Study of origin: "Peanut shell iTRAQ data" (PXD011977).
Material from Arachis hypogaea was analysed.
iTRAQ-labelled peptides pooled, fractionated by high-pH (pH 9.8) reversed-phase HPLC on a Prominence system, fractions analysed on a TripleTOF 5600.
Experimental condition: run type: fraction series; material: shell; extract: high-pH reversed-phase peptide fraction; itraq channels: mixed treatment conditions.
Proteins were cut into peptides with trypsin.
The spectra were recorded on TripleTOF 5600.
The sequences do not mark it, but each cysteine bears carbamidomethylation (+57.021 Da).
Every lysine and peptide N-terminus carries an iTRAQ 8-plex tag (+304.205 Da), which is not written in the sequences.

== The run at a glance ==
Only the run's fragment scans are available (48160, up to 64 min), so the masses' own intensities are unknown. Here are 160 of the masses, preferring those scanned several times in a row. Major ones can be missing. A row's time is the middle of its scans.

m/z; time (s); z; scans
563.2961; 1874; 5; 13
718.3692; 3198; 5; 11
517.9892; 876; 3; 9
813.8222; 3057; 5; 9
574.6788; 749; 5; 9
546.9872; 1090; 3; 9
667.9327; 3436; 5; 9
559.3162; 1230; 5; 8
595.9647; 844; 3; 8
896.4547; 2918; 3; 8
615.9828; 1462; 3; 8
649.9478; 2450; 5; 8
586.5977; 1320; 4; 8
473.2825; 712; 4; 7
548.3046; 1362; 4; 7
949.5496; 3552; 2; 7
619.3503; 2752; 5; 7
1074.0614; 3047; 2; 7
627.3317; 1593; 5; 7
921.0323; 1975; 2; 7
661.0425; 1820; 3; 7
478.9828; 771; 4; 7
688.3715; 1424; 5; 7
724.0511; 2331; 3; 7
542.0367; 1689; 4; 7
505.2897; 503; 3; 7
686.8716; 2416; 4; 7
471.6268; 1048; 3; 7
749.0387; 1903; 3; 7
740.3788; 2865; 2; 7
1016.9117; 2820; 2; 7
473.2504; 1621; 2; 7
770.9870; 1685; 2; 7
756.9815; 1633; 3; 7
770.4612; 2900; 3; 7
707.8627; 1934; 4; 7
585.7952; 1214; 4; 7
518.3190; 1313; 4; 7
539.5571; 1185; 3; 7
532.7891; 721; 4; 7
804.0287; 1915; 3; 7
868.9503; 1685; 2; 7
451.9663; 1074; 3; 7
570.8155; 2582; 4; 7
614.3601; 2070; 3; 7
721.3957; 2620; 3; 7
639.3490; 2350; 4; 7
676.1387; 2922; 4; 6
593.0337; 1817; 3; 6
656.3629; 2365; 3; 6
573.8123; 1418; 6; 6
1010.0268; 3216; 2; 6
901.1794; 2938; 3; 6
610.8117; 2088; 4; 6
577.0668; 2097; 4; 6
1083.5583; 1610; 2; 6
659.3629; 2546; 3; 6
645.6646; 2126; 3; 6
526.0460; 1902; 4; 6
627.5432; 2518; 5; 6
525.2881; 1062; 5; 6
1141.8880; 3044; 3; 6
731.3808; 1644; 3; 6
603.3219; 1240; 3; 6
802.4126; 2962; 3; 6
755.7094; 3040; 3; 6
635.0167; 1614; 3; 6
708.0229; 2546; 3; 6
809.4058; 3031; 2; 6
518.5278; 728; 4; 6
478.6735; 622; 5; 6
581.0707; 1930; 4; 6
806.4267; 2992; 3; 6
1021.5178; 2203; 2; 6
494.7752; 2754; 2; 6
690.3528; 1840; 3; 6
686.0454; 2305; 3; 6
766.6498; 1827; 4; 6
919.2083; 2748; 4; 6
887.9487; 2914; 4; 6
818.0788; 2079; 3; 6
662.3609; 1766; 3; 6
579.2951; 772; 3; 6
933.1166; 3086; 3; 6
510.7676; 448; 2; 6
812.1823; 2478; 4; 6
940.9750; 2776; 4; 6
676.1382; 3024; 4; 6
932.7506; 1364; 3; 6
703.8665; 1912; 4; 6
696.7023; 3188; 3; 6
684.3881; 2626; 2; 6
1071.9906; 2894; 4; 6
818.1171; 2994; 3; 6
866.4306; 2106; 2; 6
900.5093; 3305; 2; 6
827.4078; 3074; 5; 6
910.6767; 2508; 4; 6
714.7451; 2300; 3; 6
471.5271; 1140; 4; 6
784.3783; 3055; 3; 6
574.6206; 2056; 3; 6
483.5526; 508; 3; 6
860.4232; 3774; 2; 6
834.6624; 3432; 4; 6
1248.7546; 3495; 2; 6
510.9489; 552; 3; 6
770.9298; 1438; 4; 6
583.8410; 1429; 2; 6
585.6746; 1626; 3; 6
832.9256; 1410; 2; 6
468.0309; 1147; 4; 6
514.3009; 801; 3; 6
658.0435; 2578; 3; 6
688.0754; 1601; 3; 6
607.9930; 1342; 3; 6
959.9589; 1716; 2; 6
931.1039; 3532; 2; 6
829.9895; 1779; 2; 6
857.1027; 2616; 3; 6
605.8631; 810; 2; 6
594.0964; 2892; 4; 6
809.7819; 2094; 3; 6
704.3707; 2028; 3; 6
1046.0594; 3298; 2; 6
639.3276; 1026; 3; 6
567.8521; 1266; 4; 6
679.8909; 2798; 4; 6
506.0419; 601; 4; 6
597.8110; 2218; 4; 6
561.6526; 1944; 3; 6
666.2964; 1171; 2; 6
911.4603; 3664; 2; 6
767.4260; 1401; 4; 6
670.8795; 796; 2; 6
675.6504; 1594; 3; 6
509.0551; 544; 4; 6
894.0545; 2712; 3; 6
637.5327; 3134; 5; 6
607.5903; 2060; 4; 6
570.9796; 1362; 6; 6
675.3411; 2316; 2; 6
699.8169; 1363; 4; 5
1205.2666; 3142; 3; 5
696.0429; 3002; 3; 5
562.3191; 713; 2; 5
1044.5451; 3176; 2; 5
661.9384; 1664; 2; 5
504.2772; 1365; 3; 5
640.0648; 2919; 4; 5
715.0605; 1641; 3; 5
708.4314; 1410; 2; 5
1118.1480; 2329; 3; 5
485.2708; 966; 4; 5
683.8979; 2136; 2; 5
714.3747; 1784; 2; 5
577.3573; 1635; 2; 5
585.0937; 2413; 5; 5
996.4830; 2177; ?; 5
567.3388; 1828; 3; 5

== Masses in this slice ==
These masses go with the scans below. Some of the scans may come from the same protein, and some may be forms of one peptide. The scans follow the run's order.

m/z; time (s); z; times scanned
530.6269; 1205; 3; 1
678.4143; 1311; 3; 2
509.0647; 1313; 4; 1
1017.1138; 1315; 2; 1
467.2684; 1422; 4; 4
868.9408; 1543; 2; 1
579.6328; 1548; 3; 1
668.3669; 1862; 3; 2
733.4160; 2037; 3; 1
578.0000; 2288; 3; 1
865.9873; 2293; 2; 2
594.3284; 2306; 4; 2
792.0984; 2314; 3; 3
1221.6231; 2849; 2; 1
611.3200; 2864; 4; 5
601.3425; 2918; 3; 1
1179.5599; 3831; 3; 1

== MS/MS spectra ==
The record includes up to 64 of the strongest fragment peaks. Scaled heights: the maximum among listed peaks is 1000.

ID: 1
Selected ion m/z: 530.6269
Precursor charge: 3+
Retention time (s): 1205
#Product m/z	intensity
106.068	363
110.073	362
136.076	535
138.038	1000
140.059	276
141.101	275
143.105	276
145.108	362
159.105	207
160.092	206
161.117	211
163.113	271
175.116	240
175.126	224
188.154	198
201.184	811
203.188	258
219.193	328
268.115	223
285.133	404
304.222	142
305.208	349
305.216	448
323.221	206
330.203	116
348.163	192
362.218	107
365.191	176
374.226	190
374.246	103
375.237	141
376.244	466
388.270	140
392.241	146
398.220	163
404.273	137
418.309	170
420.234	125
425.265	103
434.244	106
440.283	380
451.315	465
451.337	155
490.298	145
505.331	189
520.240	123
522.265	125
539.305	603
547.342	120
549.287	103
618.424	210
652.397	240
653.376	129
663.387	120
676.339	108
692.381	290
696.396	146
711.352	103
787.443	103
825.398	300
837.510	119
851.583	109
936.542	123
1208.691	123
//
Peptide: AYN(+0.98)GNLINHLR
Est. probability: 35%
Other candidates: none
What each peak is:
Imm-H: 110.073
Imm-Y: 136.076
y1: 175.116
intact tag: 305.208
b1: 376.244
y3: 425.265
y4-NH3: 522.265
b2: 539.305
y5: 652.397
b4: 711.352
b5: 825.398
y8: 936.542

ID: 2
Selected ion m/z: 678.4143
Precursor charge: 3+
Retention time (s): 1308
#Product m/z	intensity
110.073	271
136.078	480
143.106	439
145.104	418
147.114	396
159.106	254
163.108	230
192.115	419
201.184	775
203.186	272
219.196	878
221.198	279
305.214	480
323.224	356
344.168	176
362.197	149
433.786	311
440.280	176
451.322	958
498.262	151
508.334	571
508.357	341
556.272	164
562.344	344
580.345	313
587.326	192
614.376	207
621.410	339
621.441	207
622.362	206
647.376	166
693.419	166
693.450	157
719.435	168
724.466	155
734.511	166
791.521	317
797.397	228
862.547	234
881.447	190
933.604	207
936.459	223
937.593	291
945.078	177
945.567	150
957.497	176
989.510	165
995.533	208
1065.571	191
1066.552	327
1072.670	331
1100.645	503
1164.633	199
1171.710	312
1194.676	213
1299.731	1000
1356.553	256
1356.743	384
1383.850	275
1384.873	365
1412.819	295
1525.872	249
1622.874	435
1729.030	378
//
Peptide: KEAYAAGLLGK
Est. probability: 99%
Other candidates: none
What each peak is:
Imm-Y: 136.078
intact tag: 305.214
b2(2+): 433.786
y1: 451.322
y2: 508.334
y4: 734.511
y5: 791.521
y7: 933.604
b3: 937.593
b4: 1100.645
b5: 1171.710
b7: 1299.731
b8: 1412.819

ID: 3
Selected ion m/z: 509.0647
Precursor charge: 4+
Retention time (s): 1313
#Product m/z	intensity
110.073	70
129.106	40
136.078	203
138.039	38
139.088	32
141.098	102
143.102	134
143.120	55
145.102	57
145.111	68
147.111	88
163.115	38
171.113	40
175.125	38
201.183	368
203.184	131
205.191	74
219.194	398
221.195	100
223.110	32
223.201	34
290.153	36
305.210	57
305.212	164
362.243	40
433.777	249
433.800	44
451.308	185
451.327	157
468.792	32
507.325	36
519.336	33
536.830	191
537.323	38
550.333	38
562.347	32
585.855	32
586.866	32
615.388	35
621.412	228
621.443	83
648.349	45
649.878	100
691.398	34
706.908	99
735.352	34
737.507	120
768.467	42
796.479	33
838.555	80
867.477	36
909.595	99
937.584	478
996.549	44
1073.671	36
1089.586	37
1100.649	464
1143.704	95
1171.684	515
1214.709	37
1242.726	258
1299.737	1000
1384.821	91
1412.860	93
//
The same neutral mass as scan 2, in a different charge state and at about the same time. The peaks in common include that scan's b2(2+), b3, b4, b5 and b7.
Peptide: KEAYAAGLLGK
Est. probability: 99%
Other candidates: none
What each peak is:
Imm-Y: 136.078
internal GL: 171.113
intact tag: 305.210
b2(2+): 433.777
y1: 451.308
y3: 621.412
b8(2+): 706.908
b1: 737.507
a2: 838.555
a3: 909.595
b3: 937.584
b4: 1100.649
b5: 1171.684
b6: 1242.726
b7: 1299.737

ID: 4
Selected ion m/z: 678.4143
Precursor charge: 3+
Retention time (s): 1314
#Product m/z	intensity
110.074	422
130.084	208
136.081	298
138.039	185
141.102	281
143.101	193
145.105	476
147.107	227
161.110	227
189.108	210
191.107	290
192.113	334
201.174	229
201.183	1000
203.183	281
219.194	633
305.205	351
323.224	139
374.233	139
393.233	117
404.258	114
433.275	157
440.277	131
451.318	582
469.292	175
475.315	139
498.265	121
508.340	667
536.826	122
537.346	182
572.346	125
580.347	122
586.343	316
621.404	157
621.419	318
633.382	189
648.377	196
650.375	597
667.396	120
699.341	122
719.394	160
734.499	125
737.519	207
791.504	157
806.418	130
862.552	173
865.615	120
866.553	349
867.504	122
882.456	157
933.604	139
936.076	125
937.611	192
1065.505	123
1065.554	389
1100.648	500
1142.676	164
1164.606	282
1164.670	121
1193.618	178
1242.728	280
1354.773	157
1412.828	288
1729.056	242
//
The same precursor as scan 2 and at about the same time. The peaks in common include that scan's b3, b4, b8, y1, y2, y4 and y7.
Peptide: KEAYAAGLLGK
Est. probability: 99%
Other candidates: none
What each peak is:
y1: 451.318
b3(2+): 469.292
y2: 508.340
b5(2+): 586.343
y3: 621.419
b7(2+): 650.375
y4: 734.499
b1: 737.519
y6: 862.552
b2: 866.553
y7: 933.604
b3: 937.611
b4: 1100.648
b6: 1242.728
b8: 1412.828

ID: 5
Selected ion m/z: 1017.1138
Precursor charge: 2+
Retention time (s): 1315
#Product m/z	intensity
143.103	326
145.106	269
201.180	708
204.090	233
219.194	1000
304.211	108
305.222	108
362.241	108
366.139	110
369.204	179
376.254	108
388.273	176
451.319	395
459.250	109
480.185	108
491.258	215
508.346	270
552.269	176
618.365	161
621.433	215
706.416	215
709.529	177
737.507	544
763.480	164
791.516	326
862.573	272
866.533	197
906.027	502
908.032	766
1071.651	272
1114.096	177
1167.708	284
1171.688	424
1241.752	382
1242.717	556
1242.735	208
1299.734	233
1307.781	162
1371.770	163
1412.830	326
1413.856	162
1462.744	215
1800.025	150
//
Same neutral mass as scan 2, in a different charge state and at about the same time. The peaks in common include that scan's b5, b7, b8, y1, y2 and y5.
Peptide: KEAYAAGLLGK
Est. probability: 99%
Other candidates: none
What each peak is:
y1: 451.319
y2: 508.346
y3: 621.433
a1: 709.529
b1: 737.507
y5: 791.516
y6: 862.573
y9: 1167.708
b5: 1171.688
b6: 1242.735
b7: 1299.734
b8: 1412.830

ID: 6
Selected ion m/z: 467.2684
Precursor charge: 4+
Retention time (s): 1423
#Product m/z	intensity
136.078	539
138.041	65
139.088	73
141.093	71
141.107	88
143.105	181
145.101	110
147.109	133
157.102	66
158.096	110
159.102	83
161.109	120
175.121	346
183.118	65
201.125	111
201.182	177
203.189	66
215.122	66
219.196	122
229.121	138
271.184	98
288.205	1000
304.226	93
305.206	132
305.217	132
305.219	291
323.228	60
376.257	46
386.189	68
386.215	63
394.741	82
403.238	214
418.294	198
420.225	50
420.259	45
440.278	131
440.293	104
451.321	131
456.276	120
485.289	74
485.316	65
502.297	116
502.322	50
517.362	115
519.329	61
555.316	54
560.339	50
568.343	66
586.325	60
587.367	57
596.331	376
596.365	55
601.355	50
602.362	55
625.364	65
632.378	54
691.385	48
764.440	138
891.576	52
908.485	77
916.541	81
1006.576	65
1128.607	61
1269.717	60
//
Peptide: no confident match

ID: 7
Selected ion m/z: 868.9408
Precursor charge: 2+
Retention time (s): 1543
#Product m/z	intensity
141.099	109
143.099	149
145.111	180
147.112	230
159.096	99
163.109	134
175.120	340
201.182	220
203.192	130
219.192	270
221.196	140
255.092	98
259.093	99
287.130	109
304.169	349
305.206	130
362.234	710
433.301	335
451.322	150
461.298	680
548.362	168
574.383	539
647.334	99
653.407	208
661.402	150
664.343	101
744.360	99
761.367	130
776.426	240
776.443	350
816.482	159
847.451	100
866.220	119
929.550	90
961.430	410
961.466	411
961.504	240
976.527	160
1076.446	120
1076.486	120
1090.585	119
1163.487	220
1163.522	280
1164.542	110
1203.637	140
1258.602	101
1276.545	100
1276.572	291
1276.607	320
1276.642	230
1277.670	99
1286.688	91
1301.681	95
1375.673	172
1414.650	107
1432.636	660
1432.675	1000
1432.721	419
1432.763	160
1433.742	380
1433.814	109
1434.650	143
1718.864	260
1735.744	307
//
Peptide: GVLSDAENLTEER
Est. probability: 99%
Other candidates: none
What each peak is:
y1: 175.120
y2-NH3: 287.130
b1: 362.234
a2: 433.301
b2: 461.298
b3: 574.383
y5: 647.334
y6-NH3: 744.360
y6: 761.367
b5: 776.443
y8: 961.466
b7: 976.527
y9: 1076.486
b8: 1090.585
y10: 1163.522
b9: 1203.637
y11-H2O: 1258.602
y11: 1276.607
b10-H2O: 1286.688
y12: 1375.673
b11: 1433.742

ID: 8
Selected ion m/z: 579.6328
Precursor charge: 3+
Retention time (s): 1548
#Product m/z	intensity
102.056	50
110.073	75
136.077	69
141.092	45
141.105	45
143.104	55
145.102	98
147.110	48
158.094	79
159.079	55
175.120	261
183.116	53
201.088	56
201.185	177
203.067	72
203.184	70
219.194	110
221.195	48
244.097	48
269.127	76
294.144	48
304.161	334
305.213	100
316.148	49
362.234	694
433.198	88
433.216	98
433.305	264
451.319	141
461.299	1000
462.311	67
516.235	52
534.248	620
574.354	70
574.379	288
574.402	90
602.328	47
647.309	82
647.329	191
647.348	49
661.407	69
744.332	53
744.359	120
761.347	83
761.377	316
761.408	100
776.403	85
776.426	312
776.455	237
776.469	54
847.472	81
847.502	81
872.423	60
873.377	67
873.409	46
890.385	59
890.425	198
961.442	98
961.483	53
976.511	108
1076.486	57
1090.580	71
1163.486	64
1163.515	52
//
The same neutral mass as scan 7, at another charge and at about the same time. Shared peaks include that scan's b5, b7, b8, y1, y5, y6, y9 and y10.
Peptide: GVLSDAENLTEER
Est. probability: 99%
Other candidates: none
What each peak is:
Imm-E: 102.056
y1-NH3: 158.094
y1: 175.120
internal AE: 201.088
internal SD: 203.067
y2: 304.161
intact tag: 305.213
internal LSD: 316.148
b1: 362.234
y3: 433.198
a2: 433.305
b2: 461.299
y4-H2O: 516.235
y4: 534.248
b3: 574.379
y5: 647.329
b4: 661.407
y6-NH3: 744.359
y6: 761.377
b5: 776.455
b6: 847.472
y7-H2O: 872.423
y7-NH3: 873.409
y7: 890.425
y8: 961.442
b7: 976.511
y9: 1076.486
b8: 1090.580
y10: 1163.515

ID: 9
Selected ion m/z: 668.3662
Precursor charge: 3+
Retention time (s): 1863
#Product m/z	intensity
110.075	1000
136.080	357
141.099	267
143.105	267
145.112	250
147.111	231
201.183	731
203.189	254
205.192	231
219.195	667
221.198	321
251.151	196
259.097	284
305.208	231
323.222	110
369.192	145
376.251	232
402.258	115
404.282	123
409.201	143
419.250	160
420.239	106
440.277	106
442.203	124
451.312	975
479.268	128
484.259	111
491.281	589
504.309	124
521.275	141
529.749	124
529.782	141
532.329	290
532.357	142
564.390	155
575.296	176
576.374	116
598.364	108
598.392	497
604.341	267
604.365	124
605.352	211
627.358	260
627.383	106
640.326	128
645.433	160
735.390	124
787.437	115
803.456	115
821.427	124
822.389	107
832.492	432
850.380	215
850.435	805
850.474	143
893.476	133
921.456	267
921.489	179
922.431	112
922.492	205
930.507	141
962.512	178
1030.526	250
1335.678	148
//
Peptide: ADLMDAHLYAFK
Est. probability: 99%
Other candidates: none
What each peak is:
Imm-H: 110.075
b1: 376.251
b2: 491.281
a3: 576.374
y2: 598.392
b3: 604.365
y4: 832.492
b5: 850.435
a6: 893.476
b6: 921.456

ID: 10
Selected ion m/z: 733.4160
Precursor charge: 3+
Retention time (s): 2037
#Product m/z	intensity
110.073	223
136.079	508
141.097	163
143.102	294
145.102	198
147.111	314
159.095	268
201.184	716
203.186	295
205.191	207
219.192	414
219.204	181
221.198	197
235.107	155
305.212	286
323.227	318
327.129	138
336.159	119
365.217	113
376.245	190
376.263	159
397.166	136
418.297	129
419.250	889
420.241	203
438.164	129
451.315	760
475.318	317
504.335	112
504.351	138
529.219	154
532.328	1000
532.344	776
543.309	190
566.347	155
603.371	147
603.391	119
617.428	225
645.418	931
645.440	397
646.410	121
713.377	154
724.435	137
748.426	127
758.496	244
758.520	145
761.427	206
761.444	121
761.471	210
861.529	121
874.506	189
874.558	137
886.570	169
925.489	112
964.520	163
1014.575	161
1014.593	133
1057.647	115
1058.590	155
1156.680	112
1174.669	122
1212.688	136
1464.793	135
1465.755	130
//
Peptide: AVQTGLGTAAVIVM(+15.99)DK
Est. probability: 90%
Other candidates: none
What each peak is:
intact tag: 305.212
b1: 376.245
y1: 451.315
b2: 475.318
y2: 566.347
b3: 603.371
y3: 713.377
b5: 761.444
y5-CH4SO: 861.529
b8-H2O: 1014.593
b10-H2O: 1156.680
b10: 1174.669

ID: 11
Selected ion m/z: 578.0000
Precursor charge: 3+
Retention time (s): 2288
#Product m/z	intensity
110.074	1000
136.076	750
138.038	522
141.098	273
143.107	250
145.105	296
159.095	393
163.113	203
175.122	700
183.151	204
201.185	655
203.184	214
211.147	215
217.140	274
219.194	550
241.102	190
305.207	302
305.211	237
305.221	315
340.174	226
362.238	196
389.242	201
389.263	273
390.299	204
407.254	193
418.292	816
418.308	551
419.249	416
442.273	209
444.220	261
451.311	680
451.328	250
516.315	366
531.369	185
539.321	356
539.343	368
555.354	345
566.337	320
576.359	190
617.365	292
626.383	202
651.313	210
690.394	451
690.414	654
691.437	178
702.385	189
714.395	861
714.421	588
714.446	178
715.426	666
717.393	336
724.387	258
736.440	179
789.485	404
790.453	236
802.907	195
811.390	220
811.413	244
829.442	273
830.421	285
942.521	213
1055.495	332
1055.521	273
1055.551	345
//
Peptide: TLGNVIDPLDTIR selected as M+1
Est. probability: 85%
Other candidates: none
What each peak is:
y1: 175.122
b3: 576.359
y5: 617.365
b4: 690.414
y6: 714.421
y6+i: 715.426
b5: 789.485
y7: 829.442
y8: 942.521

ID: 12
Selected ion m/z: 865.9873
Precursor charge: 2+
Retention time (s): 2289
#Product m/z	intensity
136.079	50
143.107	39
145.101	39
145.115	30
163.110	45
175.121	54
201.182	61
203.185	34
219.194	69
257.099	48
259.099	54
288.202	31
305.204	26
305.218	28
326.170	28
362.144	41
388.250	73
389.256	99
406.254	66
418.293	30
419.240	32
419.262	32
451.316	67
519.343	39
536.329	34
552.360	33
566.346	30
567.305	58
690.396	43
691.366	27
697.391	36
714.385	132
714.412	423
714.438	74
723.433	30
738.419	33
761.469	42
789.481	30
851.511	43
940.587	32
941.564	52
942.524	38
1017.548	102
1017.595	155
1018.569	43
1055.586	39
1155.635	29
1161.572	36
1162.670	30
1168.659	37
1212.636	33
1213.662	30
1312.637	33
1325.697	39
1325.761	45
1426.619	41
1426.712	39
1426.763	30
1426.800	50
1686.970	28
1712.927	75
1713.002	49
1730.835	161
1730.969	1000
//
Peptide: TLGNVIDPLDTIR
Est. probability: 99%
Other candidates: none
What each peak is:
y1: 175.121
y2: 288.202
internal IDP: 326.170
y3: 389.256
b1: 406.254
b2: 519.343
b4: 690.396
y6-NH3: 697.391
y6: 714.412
b5: 789.481
y8: 942.524
b7: 1017.595
y10: 1155.635
y11: 1212.636
y12: 1325.761
b11-NH3: 1426.763

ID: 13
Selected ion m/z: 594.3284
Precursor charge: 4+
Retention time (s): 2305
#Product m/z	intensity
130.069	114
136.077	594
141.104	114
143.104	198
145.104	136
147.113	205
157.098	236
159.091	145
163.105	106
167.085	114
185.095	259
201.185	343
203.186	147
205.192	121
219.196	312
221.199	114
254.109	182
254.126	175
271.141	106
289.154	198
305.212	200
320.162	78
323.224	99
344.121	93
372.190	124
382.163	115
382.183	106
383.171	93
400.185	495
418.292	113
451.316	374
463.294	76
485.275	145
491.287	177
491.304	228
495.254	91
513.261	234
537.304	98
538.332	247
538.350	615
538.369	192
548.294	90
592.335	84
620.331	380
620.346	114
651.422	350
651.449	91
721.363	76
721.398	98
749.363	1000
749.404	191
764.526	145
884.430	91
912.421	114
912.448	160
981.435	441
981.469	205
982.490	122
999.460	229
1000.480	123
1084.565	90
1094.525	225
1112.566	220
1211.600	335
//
Peptide: WEEYSLVPSSQIISK
Est. probability: 99%
Other candidates: none
What each peak is:
Imm-Y: 136.077
Imm-W: 159.091
intact tag: 305.212
y1: 451.316
a1: 463.294
b1: 491.287
internal PSSQI: 513.261
y2: 538.350
a2: 592.335
b2: 620.331
y3: 651.422
b3: 749.363
y4: 764.526
b4: 912.448
b5-H2O: 981.469
b5: 999.460
b6-H2O: 1094.525
b6: 1112.566
b7: 1211.600

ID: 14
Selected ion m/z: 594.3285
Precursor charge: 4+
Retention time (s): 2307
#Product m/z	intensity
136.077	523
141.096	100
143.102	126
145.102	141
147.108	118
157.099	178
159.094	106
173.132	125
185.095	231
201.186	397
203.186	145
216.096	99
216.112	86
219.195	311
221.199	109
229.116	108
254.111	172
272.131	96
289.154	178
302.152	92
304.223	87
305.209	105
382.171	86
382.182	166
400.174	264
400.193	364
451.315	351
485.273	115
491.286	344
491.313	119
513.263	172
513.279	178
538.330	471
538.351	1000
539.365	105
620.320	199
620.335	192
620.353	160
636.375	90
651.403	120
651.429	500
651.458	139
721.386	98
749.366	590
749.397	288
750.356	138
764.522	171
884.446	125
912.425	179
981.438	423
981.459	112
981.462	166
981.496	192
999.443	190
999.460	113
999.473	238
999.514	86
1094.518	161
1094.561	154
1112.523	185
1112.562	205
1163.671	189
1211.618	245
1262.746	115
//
Same precursor as scan 13 and at about the same time. The peaks in common include scan 13's b3, b5, b6, b7, y1, y2, y3 and y4.
Peptide: WEEYSLVPSSQIISK
Est. probability: 99%
Other candidates: none
What each peak is:
Imm-Y: 136.077
Imm-W: 159.094
internal SQ: 216.096
intact tag: 305.209
y1: 451.315
b1: 491.286
internal PSSQI: 513.263
y2: 538.351
b2: 620.335
y3: 651.429
a3: 721.386
b3: 749.366
y4: 764.522
b4: 912.425
b5-H2O: 981.462
b5: 999.473
b6-H2O: 1094.561
b6: 1112.562
y8: 1163.671
b7: 1211.618
y9: 1262.746

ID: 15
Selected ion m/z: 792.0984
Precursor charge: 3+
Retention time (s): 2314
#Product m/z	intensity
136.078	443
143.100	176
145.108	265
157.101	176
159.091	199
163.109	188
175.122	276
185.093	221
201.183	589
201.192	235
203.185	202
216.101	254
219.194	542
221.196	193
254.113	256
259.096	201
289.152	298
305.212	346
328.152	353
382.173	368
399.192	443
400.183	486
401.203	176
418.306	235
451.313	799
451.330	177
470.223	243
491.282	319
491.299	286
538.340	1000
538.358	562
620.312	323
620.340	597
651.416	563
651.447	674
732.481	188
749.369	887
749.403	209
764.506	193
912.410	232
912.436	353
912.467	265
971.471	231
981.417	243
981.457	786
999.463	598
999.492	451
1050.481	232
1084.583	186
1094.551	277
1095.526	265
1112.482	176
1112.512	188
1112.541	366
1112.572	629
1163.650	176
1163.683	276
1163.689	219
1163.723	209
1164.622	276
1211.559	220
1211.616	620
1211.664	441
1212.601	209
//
The same neutral mass as scan 13, at another charge and at about the same time. Recurring here: scan 13's b2, b3, b4, b5, b6, b7, y1 and y2.
Peptide: WEEYSLVPSSQIISK
Est. probability: 99%
Other candidates: none
What each peak is:
Imm-Y: 136.078
Imm-W: 159.091
intact tag: 305.212
internal PSSQ: 400.183
y1: 451.313
b1: 491.299
y2: 538.358
b2: 620.340
y3: 651.447
b3: 749.369
y4: 764.506
b4: 912.436
a5: 971.471
b5-H2O: 981.457
b5: 999.463
b6-H2O: 1094.551
b6: 1112.572
y8: 1163.689
b7: 1211.616

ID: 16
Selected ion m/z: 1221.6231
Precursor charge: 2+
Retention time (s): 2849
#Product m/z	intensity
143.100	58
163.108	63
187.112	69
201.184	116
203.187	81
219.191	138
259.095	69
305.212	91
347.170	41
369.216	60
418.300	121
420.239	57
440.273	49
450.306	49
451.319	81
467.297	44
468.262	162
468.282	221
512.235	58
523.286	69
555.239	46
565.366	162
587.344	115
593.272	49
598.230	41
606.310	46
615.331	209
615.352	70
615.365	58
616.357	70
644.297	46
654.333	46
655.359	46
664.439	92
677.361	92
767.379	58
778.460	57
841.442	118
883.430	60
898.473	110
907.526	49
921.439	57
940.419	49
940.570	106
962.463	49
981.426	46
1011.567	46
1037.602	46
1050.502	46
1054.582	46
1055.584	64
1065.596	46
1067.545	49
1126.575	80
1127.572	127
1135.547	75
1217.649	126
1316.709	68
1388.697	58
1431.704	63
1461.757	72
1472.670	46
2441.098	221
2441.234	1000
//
Peptide: YFPEGIDVYFENVGGK
Est. probability: 99%
Other candidates: none
What each peak is:
intact tag: 305.212
a1: 440.273
y1: 451.319
b1: 468.282
internal PEGID: 512.235
y3: 565.366
a2: 587.344
b2: 615.352
y4: 664.439
y5: 778.460
b4: 841.442
b5: 898.473
y6: 907.526
y7: 1054.582
b7: 1126.575
y8: 1217.649
y9: 1316.709
b9: 1388.697

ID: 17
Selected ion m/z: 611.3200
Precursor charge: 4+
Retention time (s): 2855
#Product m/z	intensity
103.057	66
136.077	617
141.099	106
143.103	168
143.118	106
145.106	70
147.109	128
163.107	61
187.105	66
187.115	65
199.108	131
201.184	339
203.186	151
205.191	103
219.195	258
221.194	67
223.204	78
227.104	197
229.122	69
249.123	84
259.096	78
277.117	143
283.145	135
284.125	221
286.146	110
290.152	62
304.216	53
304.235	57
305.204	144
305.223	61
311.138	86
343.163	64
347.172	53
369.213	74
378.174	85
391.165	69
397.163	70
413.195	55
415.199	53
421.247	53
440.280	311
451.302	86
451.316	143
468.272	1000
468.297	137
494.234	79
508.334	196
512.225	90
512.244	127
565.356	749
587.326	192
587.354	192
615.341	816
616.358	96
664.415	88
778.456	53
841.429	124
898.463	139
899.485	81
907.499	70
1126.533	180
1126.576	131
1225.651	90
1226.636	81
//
The same neutral mass as scan 16, at another charge and at about the same time. The peaks in common include scan 16's b1, b2, b4, b5, b7, y1, y3 and y5.
Peptide: YFPEGIDVYFENVGGK
Est. probability: 98%
Other candidates: none
What each peak is:
Imm-Y: 136.077
internal FE-CO: 249.123
internal FE: 277.117
internal YF: 311.138
a1: 440.280
y1: 451.316
b1: 468.272
y2: 508.334
y3: 565.356
a2: 587.354
b2: 615.341
y4: 664.415
y5: 778.456
b4: 841.429
b5: 898.463
y6: 907.499
b7: 1126.576
b8: 1225.651

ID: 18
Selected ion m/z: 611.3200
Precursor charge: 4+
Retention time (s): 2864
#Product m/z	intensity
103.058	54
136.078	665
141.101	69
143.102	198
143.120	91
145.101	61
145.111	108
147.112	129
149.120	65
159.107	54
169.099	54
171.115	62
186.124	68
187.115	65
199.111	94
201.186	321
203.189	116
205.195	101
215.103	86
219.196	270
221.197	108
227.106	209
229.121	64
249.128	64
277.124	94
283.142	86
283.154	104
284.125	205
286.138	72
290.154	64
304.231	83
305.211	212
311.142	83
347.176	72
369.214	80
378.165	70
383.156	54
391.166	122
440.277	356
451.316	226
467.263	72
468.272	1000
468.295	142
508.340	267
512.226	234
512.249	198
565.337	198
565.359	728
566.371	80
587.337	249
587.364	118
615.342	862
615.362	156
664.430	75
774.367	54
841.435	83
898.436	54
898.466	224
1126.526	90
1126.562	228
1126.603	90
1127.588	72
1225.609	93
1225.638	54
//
Same precursor as scan 17 and at about the same time. Recurring here: that scan's b4, b5, b7, b8, y1, y2, y3 and y4.
Peptide: YFPEGIDVYFENVGGK
Est. probability: 98%
Other candidates: none
What each peak is:
Imm-Y: 136.078
internal DV: 215.103
internal PEG: 284.125
internal GID: 286.138
intact tag: 305.211
internal DVY: 378.165
a1: 440.277
y1: 451.316
b1: 468.272
y2: 508.340
y3: 565.359
b2: 615.342
y4: 664.430
b4: 841.435
b5: 898.466
b7: 1126.562
b8: 1225.638

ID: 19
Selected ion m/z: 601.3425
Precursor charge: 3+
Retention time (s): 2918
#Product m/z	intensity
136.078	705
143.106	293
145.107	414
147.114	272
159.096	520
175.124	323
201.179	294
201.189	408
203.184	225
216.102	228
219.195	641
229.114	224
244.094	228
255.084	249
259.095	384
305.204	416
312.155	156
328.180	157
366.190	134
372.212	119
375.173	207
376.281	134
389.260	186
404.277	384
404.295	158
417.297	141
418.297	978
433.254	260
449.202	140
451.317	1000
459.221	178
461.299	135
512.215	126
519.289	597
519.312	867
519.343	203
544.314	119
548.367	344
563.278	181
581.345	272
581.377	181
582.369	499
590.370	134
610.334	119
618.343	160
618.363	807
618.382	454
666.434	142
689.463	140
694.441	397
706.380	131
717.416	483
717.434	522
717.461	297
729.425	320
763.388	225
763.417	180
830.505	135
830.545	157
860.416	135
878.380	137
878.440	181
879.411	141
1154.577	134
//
Peptide: VDVVLNEFMK
Est. probability: 99%
Other candidates: none
What each peak is:
a1: 376.281
b1: 404.277
y1: 451.317
b2: 519.312
y2: 582.369
a3: 590.370
b3: 618.382
b4: 717.434
y3: 729.425
b5: 830.545

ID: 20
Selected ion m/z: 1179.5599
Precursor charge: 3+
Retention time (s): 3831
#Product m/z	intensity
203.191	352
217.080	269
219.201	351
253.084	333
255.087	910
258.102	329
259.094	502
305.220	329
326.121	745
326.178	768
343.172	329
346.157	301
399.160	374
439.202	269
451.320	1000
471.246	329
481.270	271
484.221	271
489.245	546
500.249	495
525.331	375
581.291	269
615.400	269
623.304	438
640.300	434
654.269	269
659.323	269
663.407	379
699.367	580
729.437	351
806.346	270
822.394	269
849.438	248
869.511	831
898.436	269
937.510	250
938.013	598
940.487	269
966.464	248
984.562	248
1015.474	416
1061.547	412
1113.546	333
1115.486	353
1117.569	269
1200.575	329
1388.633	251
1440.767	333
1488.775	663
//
Peptide: unidentified

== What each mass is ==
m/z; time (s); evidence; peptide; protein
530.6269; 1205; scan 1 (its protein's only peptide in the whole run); AYN(+0.98)GNLINHLR (only a guess); glucan endo-1,3-beta-D-glucosidase (A0A445CFT6), if the peptide is right (rests on one peptide)
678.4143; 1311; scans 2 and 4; KEAYAAGLLGK; NADH dehydrogenase [ubiquinone] flavoprotein 1, mitochondrial (A0A6B9VDM5)
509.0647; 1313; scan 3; KEAYAAGLLGK; NADH dehydrogenase [ubiquinone] flavoprotein 1, mitochondrial (A0A6B9VDM5)
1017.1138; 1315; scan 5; KEAYAAGLLGK; NADH dehydrogenase [ubiquinone] flavoprotein 1, mitochondrial (A0A6B9VDM5)
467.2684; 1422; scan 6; not assigned; -
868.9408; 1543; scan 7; GVLSDAENLTEER; (+)-neomenthol dehydrogenase (A0A445EH16)
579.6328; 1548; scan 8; GVLSDAENLTEER; (+)-neomenthol dehydrogenase (A0A445EH16)
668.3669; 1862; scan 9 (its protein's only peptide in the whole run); ADLMDAHLYAFK; Translation initiation factor eIF2B subunit gamma (A0A444ZRN4) (rests on one peptide)
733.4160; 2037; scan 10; AVQTGLGTAAVIVM(+15.99)DK; NADH dehydrogenase [ubiquinone] flavoprotein 1, mitochondrial (A0A6B9VDM5)
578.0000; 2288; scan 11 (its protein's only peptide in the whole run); TLGNVIDPLDTIR selected as M+1; valine--tRNA ligase (A0A444YQZ8) (rests on one peptide)
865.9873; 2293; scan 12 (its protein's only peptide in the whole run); TLGNVIDPLDTIR; valine--tRNA ligase (A0A444YQZ8) (rests on one peptide)
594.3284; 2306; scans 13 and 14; WEEYSLVPSSQIISK; 2-alkenal reductase (NADP(+)-dependent) (A0A444XES3)
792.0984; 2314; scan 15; WEEYSLVPSSQIISK; 2-alkenal reductase (NADP(+)-dependent) (A0A444XES3)
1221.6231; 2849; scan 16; YFPEGIDVYFENVGGK; 2-alkenal reductase (NADP(+)-dependent) (A0A444XES3)
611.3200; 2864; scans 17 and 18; YFPEGIDVYFENVGGK; 2-alkenal reductase (NADP(+)-dependent) (A0A444XES3)
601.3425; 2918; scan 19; VDVVLNEFMK; (+)-neomenthol dehydrogenase (A0A445EH16)
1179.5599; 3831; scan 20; not assigned; -

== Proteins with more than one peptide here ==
- Scans 2, 3, 4, 5 and 10: 2 peptides of NADH dehydrogenase [ubiquinone] flavoprotein 1, mitochondrial (DS421_19g659390, A0A6B9VDM5). These scans cover residues 194-204 and 364-379 of its 483 residues.
- Scans 7, 8 and 19: 2 peptides of (+)-neomenthol dehydrogenase (Ahy_A02g009450, A0A445EH16). These scans cover residues 180-202 of its 346 residues.
- Scans 13, 14, 15, 16, 17 and 18: 2 peptides of 2-alkenal reductase (NADP(+)-dependent) (Ahy_B09g095472, A0A444XES3). These scans cover residues 108-122 and 223-238 of its 347 residues.